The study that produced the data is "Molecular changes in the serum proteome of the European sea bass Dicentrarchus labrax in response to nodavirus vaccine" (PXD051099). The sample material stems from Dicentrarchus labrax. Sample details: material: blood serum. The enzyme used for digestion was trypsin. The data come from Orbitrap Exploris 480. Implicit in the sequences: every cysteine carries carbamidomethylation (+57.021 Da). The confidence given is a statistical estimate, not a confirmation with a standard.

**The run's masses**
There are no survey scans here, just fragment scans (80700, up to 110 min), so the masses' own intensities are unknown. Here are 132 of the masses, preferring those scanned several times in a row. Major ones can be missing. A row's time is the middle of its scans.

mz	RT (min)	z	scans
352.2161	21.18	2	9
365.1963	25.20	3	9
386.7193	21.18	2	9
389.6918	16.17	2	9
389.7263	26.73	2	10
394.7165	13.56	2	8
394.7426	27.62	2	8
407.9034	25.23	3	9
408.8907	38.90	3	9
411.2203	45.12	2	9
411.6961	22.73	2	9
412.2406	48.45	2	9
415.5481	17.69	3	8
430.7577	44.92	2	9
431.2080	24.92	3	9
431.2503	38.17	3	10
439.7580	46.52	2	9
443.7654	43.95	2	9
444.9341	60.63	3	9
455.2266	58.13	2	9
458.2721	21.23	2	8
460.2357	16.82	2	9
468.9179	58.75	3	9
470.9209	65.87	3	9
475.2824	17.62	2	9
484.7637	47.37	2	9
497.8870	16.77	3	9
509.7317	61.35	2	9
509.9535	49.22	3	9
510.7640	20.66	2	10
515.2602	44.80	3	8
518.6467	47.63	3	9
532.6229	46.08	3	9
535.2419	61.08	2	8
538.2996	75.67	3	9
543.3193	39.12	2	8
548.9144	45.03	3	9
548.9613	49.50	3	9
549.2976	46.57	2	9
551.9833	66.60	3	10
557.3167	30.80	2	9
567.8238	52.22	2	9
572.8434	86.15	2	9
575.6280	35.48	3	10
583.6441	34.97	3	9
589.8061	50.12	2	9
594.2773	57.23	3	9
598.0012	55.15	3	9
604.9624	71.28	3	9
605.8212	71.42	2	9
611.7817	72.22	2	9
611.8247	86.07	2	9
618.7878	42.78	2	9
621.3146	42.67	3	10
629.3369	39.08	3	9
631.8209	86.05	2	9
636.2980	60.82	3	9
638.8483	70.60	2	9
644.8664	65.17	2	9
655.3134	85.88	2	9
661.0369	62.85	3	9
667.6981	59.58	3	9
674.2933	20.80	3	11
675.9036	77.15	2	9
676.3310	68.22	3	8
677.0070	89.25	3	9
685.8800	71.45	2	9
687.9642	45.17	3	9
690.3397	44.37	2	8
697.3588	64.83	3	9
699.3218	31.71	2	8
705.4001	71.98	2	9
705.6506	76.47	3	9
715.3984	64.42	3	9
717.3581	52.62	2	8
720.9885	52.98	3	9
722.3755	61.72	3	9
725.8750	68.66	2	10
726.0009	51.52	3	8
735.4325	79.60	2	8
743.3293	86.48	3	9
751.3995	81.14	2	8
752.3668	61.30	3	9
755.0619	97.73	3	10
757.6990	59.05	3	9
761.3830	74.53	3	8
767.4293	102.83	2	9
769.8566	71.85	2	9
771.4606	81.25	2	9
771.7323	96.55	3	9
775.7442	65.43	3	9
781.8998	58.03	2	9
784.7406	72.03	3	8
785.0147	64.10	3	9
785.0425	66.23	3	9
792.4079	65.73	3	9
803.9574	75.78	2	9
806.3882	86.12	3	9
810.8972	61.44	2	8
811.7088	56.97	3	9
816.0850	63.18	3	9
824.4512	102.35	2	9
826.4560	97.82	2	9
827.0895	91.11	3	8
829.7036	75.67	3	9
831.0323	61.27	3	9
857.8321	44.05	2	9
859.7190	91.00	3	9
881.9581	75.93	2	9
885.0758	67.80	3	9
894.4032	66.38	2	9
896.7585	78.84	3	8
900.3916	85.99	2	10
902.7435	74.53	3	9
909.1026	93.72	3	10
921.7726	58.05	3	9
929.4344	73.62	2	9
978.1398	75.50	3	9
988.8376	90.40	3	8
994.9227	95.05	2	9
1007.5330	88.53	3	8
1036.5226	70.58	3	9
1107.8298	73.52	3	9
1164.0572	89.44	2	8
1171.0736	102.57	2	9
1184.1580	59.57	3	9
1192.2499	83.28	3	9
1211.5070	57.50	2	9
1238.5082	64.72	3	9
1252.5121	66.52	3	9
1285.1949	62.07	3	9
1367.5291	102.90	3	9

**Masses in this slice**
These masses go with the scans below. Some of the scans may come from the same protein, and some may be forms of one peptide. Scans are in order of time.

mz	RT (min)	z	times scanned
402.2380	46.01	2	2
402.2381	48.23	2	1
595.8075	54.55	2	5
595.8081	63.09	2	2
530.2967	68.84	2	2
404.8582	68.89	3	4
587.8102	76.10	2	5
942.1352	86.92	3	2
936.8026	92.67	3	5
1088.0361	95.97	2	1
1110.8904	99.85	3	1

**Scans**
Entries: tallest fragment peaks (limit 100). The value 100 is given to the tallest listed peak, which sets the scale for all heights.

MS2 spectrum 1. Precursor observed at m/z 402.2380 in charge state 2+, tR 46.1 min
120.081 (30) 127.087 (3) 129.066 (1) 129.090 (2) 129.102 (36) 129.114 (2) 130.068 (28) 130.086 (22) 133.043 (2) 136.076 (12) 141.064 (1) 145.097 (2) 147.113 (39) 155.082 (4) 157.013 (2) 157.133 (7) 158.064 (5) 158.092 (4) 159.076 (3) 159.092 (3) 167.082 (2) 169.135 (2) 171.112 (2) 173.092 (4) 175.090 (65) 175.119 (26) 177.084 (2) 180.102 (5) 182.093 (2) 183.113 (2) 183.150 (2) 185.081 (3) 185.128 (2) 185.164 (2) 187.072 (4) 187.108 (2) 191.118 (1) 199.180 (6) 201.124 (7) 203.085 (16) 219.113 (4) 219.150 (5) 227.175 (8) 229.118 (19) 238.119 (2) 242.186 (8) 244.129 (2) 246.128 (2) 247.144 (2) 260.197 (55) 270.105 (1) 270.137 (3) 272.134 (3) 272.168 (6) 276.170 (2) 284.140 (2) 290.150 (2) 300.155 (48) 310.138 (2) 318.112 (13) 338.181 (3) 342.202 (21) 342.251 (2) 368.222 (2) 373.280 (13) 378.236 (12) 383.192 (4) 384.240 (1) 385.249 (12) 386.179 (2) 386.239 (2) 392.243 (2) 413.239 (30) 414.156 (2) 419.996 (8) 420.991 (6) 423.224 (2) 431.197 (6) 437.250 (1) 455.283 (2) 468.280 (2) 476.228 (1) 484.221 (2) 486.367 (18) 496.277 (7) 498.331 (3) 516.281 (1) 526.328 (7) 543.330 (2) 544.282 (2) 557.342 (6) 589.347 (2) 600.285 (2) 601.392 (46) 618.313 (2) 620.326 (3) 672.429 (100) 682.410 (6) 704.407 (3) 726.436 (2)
Best match: MADLILK
Assignment confidence: confident, 99%
Source protein: Serotransferrin (A0A8C4EEN9)
Identified fragments: y1-H2O 129.102, y1-NH3 130.086, y1 147.113, internal-AD-CO 159.076, a2 175.090, internal-AD 187.072, internal-LI-CO 199.180, internal-DL-CO 201.124, b2 203.085, internal-LI 227.175, internal-DL 229.118, y2-H2O 242.186, y2 260.197, internal-ADL 300.155, b3 318.112, internal-DLI 342.202, y3 373.280, internal-ADLI 413.239, b4 431.197, internal-DLIL 455.283, y4 486.367, a5 516.281, b5 544.282, y5 601.392, y6 672.429

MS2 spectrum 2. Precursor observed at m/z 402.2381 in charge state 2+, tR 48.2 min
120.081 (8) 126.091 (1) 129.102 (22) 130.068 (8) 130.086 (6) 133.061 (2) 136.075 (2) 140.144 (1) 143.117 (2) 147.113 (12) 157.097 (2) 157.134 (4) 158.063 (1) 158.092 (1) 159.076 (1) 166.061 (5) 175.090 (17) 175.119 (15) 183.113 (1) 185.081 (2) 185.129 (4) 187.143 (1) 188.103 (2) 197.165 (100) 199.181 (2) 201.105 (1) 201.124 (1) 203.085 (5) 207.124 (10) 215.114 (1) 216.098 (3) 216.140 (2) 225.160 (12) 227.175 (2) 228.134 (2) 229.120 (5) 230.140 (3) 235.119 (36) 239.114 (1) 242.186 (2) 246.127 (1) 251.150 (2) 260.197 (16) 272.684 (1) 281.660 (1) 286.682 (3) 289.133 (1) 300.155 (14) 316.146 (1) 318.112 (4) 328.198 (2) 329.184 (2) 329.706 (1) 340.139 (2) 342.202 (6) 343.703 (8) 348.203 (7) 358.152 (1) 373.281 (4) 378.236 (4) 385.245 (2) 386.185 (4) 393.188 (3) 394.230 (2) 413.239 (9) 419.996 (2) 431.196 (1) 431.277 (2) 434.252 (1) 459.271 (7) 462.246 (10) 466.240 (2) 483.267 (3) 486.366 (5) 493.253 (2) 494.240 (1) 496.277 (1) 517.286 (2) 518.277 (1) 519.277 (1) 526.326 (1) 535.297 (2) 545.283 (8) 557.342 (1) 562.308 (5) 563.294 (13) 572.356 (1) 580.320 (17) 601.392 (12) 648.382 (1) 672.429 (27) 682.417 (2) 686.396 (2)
The same precursor as scan 1, but 2 min later. Shared peaks include that scan's b3, b4, y1, y2, y3, y4, y5 and y6.
Best match: MADLILK
Assignment confidence: confident, 99%
Source protein: Serotransferrin (A0A8C4EEN9)
Identified fragments: y1-H2O 129.102, y1-NH3 130.086, y1 147.113, a2 175.090, b2 203.085, y2-H2O 242.186, y2 260.197, internal-ADL 300.155, b3 318.112, internal-DLI 342.202, y3 373.281, internal-ADLI 413.239, b4 431.196, y4 486.366, y5 601.392, y6 672.429

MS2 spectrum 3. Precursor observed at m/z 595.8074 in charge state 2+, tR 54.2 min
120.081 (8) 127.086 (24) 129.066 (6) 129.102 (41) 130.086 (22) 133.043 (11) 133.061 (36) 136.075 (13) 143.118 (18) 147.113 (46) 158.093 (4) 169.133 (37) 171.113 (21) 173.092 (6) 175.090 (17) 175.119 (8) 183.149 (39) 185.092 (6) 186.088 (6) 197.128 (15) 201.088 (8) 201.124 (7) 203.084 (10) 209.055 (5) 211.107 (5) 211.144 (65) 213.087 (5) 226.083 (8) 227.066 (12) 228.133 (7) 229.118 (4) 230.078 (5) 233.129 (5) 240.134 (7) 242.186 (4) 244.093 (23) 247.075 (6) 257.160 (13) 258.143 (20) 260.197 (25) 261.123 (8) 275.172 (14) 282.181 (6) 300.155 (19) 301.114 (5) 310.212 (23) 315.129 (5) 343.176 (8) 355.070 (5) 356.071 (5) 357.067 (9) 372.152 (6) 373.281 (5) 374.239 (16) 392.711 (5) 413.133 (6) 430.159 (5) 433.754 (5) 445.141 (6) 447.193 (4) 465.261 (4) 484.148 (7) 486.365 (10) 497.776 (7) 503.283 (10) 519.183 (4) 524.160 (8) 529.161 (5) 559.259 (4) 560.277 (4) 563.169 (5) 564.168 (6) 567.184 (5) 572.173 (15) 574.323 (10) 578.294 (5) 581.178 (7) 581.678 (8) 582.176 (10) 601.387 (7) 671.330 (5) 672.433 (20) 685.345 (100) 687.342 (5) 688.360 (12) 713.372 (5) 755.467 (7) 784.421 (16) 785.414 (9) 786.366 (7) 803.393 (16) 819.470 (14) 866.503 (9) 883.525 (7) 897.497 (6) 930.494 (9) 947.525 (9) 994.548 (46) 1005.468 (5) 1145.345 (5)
Relative to scan 2, the neutral mass is about 387.14 Da heavier. Recurring here: scan 2's y1, y2, y3, y4, y5 and y6.
Best match: DQQM[Oxidation]ADLILK
Assignment confidence: confident, 99%
Source protein: Serotransferrin (A0A8C4EEN9)
Identified fragments: y1-H2O 129.102, y1-NH3 130.086, y1 147.113, b2-H2O 226.083, b2-NH3 227.066, y2-H2O 242.186, b2 244.093, y2 260.197, b3 372.152, y3 373.281, y8-H2O^2 465.261, y4 486.365, b4 519.183, y5 601.387, y6 672.433, y7-CH4SO 755.467, y7 819.470, y8-CH4SO 883.525, y8-NH3 930.494, y8 947.525

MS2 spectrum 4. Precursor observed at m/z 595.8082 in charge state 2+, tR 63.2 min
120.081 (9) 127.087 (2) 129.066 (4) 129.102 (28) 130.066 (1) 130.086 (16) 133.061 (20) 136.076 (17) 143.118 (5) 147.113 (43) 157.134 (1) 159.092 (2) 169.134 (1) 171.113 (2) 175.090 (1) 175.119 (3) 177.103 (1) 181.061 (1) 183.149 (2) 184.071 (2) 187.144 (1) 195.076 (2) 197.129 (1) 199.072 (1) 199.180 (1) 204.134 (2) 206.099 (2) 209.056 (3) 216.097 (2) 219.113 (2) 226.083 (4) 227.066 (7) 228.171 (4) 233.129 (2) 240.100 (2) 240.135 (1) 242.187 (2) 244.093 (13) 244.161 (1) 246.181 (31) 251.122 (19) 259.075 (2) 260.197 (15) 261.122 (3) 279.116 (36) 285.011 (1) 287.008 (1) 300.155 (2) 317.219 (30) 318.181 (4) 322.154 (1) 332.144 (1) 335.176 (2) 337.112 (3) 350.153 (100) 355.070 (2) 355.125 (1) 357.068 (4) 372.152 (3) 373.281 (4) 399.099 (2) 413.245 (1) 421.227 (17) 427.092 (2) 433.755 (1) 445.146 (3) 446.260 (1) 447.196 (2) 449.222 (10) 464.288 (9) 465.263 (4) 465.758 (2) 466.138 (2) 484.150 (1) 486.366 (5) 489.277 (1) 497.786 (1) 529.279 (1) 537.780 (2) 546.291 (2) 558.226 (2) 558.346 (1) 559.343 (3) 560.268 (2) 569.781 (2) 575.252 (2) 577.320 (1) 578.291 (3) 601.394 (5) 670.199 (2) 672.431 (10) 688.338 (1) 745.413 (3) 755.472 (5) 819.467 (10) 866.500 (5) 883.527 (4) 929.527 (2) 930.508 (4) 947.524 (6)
The same precursor as scan 3, but 9 min later. Shared peaks include that scan's y1, y2, y3, y4, y5, y6, y7 and y8.
Best match: DQQM[Oxidation]ADLILK
Assignment confidence: confident, 99%
Source protein: Serotransferrin (A0A8C4EEN9)
Identified fragments: y1-H2O 129.102, y1-NH3 130.086, y1 147.113, a2 216.097, b2-H2O 226.083, b2-NH3 227.066, y2-H2O 242.187, b2 244.093, y2 260.197, internal-ADL 300.155, b3-NH3 355.125, b3 372.152, y3 373.281, y8-H2O^2 465.263, y4 486.366, y5 601.394, y6 672.431, y7-CH4SO 755.472, y7 819.467, y8-CH4SO 883.527, y8 947.524

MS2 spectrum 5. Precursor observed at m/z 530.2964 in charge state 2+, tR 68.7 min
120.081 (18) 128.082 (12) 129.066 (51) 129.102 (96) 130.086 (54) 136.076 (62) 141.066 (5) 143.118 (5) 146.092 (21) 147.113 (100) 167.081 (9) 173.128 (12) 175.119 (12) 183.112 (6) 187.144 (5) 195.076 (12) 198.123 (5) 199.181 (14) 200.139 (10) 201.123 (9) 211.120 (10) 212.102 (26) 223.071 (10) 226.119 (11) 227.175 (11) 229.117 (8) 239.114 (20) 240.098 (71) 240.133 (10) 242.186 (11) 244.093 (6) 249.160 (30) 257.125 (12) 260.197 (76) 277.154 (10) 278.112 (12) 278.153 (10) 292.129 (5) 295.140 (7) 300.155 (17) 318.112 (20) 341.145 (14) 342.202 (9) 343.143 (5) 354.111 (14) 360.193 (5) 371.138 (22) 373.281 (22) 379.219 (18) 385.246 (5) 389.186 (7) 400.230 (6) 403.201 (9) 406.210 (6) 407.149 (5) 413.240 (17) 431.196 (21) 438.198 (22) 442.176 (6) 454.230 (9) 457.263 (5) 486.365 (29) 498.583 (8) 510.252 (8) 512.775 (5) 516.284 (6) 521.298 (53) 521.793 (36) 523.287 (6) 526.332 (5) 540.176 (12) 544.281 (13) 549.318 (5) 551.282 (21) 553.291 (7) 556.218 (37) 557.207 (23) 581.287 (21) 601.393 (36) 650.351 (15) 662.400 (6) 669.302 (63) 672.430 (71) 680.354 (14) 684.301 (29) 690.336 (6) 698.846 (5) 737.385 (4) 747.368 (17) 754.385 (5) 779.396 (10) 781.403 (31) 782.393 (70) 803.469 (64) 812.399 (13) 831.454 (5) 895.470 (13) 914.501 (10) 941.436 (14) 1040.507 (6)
Relative to scan 2, this peptide measures about 256.12 Da heavier. Shared peaks include that scan's y1, y2, y3, y4, y5 and y6.
Best match: QQMADLILK
Assignment confidence: confident, 99%
Source protein: Serotransferrin (A0A8C4EEN9)
Identified fragments: y1-H2O 129.102, y1-NH3 130.086, y1 147.113, internal-LI-CO 199.181, internal-DL-CO 201.123, internal-LI 227.175, internal-DL 229.117, b2-H2O 239.114, b2-NH3 240.098, y2-H2O 242.186, b2 257.125, y2 260.197, internal-ADL 300.155, internal-MAD 318.112, internal-DLI 342.202, b3-NH3 371.138, y3 373.281, internal-ADLI 413.240, internal-MADL 431.196, b4-NH3 442.176, y8-H2O^2 457.263, y4 486.365, b5-H2O 556.218, b5-NH3 557.207, y5 601.393, b6-H2O 669.302, y6 672.430, b7-H2O 782.393, y7 803.469, b8-H2O 895.470, y8-NH3 914.501

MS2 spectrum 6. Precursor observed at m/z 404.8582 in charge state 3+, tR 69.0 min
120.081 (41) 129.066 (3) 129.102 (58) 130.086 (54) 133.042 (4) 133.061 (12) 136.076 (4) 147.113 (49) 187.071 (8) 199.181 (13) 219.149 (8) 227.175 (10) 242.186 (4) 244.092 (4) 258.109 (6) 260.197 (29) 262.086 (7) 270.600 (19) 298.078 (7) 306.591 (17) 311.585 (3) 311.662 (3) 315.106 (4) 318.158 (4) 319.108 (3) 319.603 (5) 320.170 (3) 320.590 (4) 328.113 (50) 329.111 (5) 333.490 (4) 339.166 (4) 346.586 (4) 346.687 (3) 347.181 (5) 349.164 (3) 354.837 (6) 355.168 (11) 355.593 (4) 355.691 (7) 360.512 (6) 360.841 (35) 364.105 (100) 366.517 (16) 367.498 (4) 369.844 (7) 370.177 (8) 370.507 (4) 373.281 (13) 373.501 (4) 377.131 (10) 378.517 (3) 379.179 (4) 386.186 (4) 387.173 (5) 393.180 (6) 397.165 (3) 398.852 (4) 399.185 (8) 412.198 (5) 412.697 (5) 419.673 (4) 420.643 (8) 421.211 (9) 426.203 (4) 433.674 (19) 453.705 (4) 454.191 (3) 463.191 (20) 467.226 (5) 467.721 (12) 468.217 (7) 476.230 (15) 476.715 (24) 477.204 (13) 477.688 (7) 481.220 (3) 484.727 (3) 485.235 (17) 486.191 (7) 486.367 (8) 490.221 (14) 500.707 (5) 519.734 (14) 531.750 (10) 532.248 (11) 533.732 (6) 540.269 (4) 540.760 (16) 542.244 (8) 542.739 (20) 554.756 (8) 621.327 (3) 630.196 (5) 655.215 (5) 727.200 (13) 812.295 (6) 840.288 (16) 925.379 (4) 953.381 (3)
Compared with scan 4, the neutral mass is about 21.95 Da heavier. Recurring here: that scan's b2, y1, y2, y3 and y4.
Best match: DQQMADLILK + a calcium ion in place of two protons (+37.947 Da) (site open)
Assignment confidence: probable, 90%
Source protein: Serotransferrin (A0A8C4EEN9)
Identified fragments: y1-H2O 129.102, y1-NH3 130.086, y1 147.113, y2-H2O 242.186, b2 244.092, y2 260.197, y5-NH3^2 311.662, y5^2 320.170, y6-H2O^2 346.687, y6-NH3^2 347.181, y6^2 355.691, y9^3 366.517, y3 373.281, precursor-H2O^3 398.852, precursor-NH3^3 399.185, y7-NH3^2 412.697, y7^2 421.211, y8-H2O^2 476.230, y8^2 485.235, y4 486.367, y9-H2O^2 540.269, y9-NH3^2 540.760, y5-H2O 621.327, b6 727.200, a7 812.295, b7 840.288, a8 925.379, b8 953.381

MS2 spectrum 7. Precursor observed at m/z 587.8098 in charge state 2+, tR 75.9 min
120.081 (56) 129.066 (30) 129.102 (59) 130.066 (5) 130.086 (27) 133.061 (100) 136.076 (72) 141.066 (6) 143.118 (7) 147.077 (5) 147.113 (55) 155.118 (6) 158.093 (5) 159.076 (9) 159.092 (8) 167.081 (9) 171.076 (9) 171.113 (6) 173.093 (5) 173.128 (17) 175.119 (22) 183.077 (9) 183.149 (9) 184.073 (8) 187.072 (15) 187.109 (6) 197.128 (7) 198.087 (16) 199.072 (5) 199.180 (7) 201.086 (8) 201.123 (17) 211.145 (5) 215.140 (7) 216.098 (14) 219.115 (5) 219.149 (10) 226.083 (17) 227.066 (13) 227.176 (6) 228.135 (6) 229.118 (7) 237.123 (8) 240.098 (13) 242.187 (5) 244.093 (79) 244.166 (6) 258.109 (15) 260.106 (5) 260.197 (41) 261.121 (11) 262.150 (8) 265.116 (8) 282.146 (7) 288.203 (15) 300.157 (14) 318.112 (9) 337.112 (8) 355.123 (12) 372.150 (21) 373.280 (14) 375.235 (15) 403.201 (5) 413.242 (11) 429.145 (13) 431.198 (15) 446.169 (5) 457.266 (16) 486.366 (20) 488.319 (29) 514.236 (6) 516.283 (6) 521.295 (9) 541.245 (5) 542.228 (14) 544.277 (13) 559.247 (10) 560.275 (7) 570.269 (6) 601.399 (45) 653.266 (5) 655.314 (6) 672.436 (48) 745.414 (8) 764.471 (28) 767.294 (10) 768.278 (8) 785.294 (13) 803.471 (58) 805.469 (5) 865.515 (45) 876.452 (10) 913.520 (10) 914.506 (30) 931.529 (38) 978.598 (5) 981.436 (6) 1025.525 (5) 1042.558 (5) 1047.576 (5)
Relative to scan 3, this peptide measures about 16.00 Da lighter. The peaks in common include scan 3's b2, b3, y1, y2, y3, y4, y5 and y6. Shifted by that mass: that scan's y7 to 803.471, y8 to 931.529.
Best match: DQQMADLILK
Assignment confidence: confident, 99%
Source protein: Serotransferrin (A0A8C4EEN9)
Identified fragments: y1-H2O 129.102, y1-NH3 130.086, y1 147.113, a2 216.098, b2-H2O 226.083, b2-NH3 227.066, y2-H2O 242.187, b2 244.093, y2 260.197, internal-ADL 300.157, internal-MAD 318.112, b3-NH3 355.123, b3 372.150, y3 373.280, internal-ADLI 413.242, internal-MADL 431.198, internal-QMAD 446.169, y8-H2O^2 457.266, y4 486.366, y9-H2O^2 521.295, y5 601.399, y6 672.436, y7 803.471, y8-H2O 913.520, y8-NH3 914.506, y8 931.529, y9-NH3 1042.558

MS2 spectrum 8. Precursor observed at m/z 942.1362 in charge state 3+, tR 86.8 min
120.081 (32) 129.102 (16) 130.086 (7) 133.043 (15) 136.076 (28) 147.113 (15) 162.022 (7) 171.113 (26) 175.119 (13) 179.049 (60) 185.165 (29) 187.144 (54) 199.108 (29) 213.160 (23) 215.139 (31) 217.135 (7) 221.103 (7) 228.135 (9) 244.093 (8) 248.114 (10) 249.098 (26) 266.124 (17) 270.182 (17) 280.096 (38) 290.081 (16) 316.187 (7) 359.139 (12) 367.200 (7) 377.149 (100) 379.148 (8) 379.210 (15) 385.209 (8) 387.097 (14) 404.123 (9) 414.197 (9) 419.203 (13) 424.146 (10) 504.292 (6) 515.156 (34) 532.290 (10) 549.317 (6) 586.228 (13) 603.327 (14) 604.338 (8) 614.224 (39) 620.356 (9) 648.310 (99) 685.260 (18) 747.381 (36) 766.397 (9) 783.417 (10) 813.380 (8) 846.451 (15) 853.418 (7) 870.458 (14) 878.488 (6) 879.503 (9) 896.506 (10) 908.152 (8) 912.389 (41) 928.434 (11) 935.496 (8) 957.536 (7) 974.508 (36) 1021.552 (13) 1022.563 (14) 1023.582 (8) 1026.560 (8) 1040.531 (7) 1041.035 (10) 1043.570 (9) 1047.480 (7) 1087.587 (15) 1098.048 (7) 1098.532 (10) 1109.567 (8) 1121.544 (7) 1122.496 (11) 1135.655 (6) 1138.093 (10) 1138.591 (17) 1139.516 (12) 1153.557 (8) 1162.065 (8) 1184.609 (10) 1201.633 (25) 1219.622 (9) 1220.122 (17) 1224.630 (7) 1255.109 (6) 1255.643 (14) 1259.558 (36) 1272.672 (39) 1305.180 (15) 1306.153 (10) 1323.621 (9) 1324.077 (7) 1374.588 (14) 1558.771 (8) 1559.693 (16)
Best match: TLTSVQDFNLFSSEAYGPAKNLM[Oxidation]FK
Assignment confidence: probable, 90%
Source protein: Serotransferrin (A0A8C4EEN9)
Identified fragments: F immonium 120.081, y1-H2O 129.102, y1-NH3 130.086, Y immonium 136.076, y1 147.113, a2 187.144, b2 215.139, b3 316.187, b4-H2O 385.209, y15^2 853.418, y9 1021.552, y9 iso1 1022.563, y18^2 1040.531, y18^2 iso1 1041.035, y19^2 1098.048, y20-NH3^2 1153.557, y20^2 1162.065, y10 1184.609, y22^2 1255.109, y11 1255.643, y14 1558.771
Probable second peptide in the scan: VILGQDPDAYFGDFEAK, charge 2, m/z 942.95; its peaks: b2 213.160, y7 813.380, y9 1047.480, y11 1259.558, y12 1374.588

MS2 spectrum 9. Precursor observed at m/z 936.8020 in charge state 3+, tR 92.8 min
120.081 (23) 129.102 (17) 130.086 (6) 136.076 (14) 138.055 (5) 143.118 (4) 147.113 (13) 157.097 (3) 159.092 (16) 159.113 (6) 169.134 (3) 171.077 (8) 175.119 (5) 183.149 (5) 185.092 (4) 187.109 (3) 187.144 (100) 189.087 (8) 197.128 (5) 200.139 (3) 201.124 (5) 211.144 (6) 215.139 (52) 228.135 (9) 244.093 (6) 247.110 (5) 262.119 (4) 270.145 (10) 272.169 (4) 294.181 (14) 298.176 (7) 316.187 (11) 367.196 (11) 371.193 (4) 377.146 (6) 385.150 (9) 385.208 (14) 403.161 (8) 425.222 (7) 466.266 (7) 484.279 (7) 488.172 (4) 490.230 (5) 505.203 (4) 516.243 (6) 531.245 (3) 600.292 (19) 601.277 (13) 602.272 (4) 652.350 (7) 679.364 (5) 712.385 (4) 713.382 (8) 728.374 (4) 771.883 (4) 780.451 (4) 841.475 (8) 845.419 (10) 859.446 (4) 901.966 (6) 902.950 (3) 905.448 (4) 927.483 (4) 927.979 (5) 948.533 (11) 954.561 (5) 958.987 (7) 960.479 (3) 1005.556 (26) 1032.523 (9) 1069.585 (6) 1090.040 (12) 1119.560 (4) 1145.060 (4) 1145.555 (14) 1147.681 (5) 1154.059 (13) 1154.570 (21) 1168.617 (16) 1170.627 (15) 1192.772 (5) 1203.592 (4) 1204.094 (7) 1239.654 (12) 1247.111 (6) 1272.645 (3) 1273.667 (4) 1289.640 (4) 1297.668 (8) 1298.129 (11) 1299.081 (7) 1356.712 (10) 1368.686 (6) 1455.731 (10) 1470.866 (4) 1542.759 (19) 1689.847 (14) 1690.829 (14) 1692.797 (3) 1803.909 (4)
Relative to scan 8, this peptide measures about 16.00 Da lighter. Shared peaks include that scan's b2, b3 and y1. Shifted by that mass, divided by the ion's charge: scan 8's y9 to 1005.556, y10 to 1168.617, y11 to 1239.654, y14 to 1542.759, y15^2 to 845.419.
Best match: TLTSVQDFNLFSSEAYGPAKNLMFK
Assignment confidence: confident, 99%
Source protein: Serotransferrin (A0A8C4EEN9)
Identified fragments: F immonium 120.081, y1-H2O 129.102, y1-NH3 130.086, Y immonium 136.076, y1 147.113, internal-SV-CO 159.113, internal-TS-H2O 171.077, internal-SV 187.109, a2 187.144, internal-TS 189.087, b2-H2O 197.128, internal-AK 200.139, b2 215.139, internal-VQ 228.135, internal-QD 244.093, internal-FN 262.119, y2 294.181, b3-H2O 298.176, b3 316.187, internal-DFN 377.146, b4-H2O 385.208, y3 425.222, b5-H2O 484.279, internal-VQDF 490.230, internal-QDFN 505.203, y5 652.350, y13^2 728.374, y14^2 771.883, y6 780.451, y15^2 845.419, y16^2 901.966, y8 948.533, y17^2 958.987, y9 1005.556, y18^2 1032.523, y19^2 1090.040, b10 1119.560, y20-H2O^2 1145.060, y20-NH3^2 1145.555, y20^2 1154.059, y20^2 iso1 1154.570, y10 1168.617, y21^2 1203.592, y21^2 iso1 1204.094, y11 1239.654, y22^2 1247.111, y12 1368.686, y13 1455.731, y14 1542.759, y15 1689.847

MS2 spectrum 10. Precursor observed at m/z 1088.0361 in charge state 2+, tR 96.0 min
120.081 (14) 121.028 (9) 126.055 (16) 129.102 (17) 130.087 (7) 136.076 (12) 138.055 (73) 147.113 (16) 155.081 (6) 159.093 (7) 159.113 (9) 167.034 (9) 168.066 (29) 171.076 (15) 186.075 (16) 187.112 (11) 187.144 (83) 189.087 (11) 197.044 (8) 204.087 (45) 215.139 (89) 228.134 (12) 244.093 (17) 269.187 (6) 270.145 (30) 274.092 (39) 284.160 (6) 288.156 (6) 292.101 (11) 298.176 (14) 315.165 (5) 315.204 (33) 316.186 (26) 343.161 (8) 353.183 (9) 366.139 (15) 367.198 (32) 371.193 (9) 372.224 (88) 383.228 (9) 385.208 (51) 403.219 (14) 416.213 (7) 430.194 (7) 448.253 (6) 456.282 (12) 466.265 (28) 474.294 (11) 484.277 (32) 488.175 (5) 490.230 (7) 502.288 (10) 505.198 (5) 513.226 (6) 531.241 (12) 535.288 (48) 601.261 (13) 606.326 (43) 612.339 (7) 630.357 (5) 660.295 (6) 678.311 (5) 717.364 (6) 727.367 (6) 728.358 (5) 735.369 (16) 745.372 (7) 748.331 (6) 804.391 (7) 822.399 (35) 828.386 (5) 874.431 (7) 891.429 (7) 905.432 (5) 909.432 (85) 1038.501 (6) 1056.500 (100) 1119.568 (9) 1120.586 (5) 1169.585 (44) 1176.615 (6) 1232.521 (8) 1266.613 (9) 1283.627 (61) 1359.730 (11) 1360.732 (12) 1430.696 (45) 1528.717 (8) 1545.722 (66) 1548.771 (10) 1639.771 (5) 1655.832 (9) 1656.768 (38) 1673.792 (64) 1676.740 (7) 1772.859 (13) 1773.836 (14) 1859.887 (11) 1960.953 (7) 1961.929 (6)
Compared with scan 9, the neutral mass is about 633.33 Da lighter. The peaks in common include that scan's b2, b3, b10 and y1. Moved by the same mass: scan 9's y8 to 315.204 (y3 here), y9 to 372.224 (y4 here), y10 to 535.288 (y5 here), y11 to 606.326 (y6 here), y12 to 735.369 (y7 here).
Best match: TLTSVQDFNLFSSEAYGPAK
Assignment confidence: confident, 99%
Source protein: Serotransferrin (A0A8C4EEN9)
Identified fragments: F immonium 120.081, y1-H2O 129.102, y1-NH3 130.087, Y immonium 136.076, y1 147.113, internal-GP 155.081, internal-TS-H2O 171.076, a2 187.144, internal-TS 189.087, b2 215.139, internal-VQ 228.134, internal-QD 244.093, internal-TSV-H2O 270.145, internal-TSV 288.156, b3-H2O 298.176, internal-SVQ 315.165, y3 315.204, b3 316.186, internal-VQD 343.161, y4 372.224, b4-H2O 385.208, b4 403.219, internal-TSVQ 416.213, internal-SVQD 430.194, a5 474.294, b5-H2O 484.277, internal-VQDF 490.230, b5 502.288, y5 535.288, y6 606.326, b6-H2O 612.339, y7-H2O 717.364, b7-H2O 727.367, y7 735.369, b7 745.372, y8-H2O 804.391, y8 822.399, y15-H2O^2 828.386, b8-H2O 874.431, y9-H2O 891.429, y9 909.432, y10 1056.500, b10 1119.568, y11 1169.585, y12 1283.627, y13 1430.696, y14 1545.722, y15-NH3 1656.768, y15 1673.792, y16 1772.859, y17 1859.887

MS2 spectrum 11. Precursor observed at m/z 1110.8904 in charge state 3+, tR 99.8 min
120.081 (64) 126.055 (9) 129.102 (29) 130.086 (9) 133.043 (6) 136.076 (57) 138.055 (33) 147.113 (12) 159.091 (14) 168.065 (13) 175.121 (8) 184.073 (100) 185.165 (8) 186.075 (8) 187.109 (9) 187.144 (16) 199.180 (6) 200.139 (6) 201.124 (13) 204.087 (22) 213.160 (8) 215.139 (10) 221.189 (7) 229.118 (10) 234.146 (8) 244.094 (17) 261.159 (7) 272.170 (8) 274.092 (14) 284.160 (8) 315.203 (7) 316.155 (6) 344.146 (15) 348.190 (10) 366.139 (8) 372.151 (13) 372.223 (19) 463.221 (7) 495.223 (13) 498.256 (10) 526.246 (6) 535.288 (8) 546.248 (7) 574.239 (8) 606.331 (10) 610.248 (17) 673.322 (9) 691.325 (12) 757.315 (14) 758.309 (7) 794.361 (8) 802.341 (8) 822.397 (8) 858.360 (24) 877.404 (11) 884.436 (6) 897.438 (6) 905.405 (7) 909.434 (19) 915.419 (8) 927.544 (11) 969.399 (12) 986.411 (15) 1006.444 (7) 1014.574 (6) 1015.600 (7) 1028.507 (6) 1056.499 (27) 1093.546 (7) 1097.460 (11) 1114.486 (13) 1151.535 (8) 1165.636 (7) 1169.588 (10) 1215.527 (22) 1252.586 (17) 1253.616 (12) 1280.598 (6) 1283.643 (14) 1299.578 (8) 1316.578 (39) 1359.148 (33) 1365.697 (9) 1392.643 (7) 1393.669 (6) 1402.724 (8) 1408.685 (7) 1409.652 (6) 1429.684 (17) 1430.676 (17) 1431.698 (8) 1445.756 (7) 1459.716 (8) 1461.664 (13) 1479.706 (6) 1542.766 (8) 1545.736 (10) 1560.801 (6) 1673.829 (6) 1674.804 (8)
Against scan 10, the neutral mass is about 1155.59 Da heavier. Recurring here: that scan's y6, y8, y9, y10, y11, y12, y13 and y14.
Best match: DQQMADLILKTLTSVQDFNLFSSEAYGPAK
Assignment confidence: confident, 99%
Source protein: Serotransferrin (A0A8C4EEN9)
Identified fragments: F immonium 120.081, y1-H2O 129.102, y1-NH3 130.086, Y immonium 136.076, y1 147.113, y2-H2O 200.139, y2-NH3 201.124, b2 244.094, y3 315.203, internal-LFS 348.190, b3 372.151, y4 372.223, y5 535.288, b5 574.239, y6 606.331, b7 802.341, y8 822.397, y9 909.434, b8 915.419, b9 1028.507, y10 1056.499, y11 1169.588, y12 1283.643, y13 1430.676, y14 1545.736

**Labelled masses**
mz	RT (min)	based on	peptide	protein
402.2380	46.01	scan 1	MADLILK	Serotransferrin (A0A8C4EEN9)
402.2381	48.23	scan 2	MADLILK	Serotransferrin (A0A8C4EEN9)
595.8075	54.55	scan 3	DQQM[Oxidation]ADLILK	Serotransferrin (A0A8C4EEN9)
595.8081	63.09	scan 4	DQQM[Oxidation]ADLILK	Serotransferrin (A0A8C4EEN9)
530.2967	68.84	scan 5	QQMADLILK	Serotransferrin (A0A8C4EEN9)
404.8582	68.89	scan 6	DQQMADLILK plus a calcium ion in place of two protons (+37.947 Da), site not determined	Serotransferrin (A0A8C4EEN9)
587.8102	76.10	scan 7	DQQMADLILK	Serotransferrin (A0A8C4EEN9)
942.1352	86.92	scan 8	TLTSVQDFNLFSSEAYGPAKNLM[Oxidation]FK	Serotransferrin (A0A8C4EEN9)
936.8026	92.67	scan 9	TLTSVQDFNLFSSEAYGPAKNLMFK	Serotransferrin (A0A8C4EEN9)
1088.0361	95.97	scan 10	TLTSVQDFNLFSSEAYGPAK	Serotransferrin (A0A8C4EEN9)
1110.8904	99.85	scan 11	DQQMADLILKTLTSVQDFNLFSSEAYGPAK	Serotransferrin (A0A8C4EEN9)

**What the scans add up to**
- Scans 1, 2, 3, 4, 5, 6, 7, 8, 9, 10 and 11: 6 peptides of Serotransferrin (A0A8C4EEN9). These scans cover residues 264-298 of its 685 residues.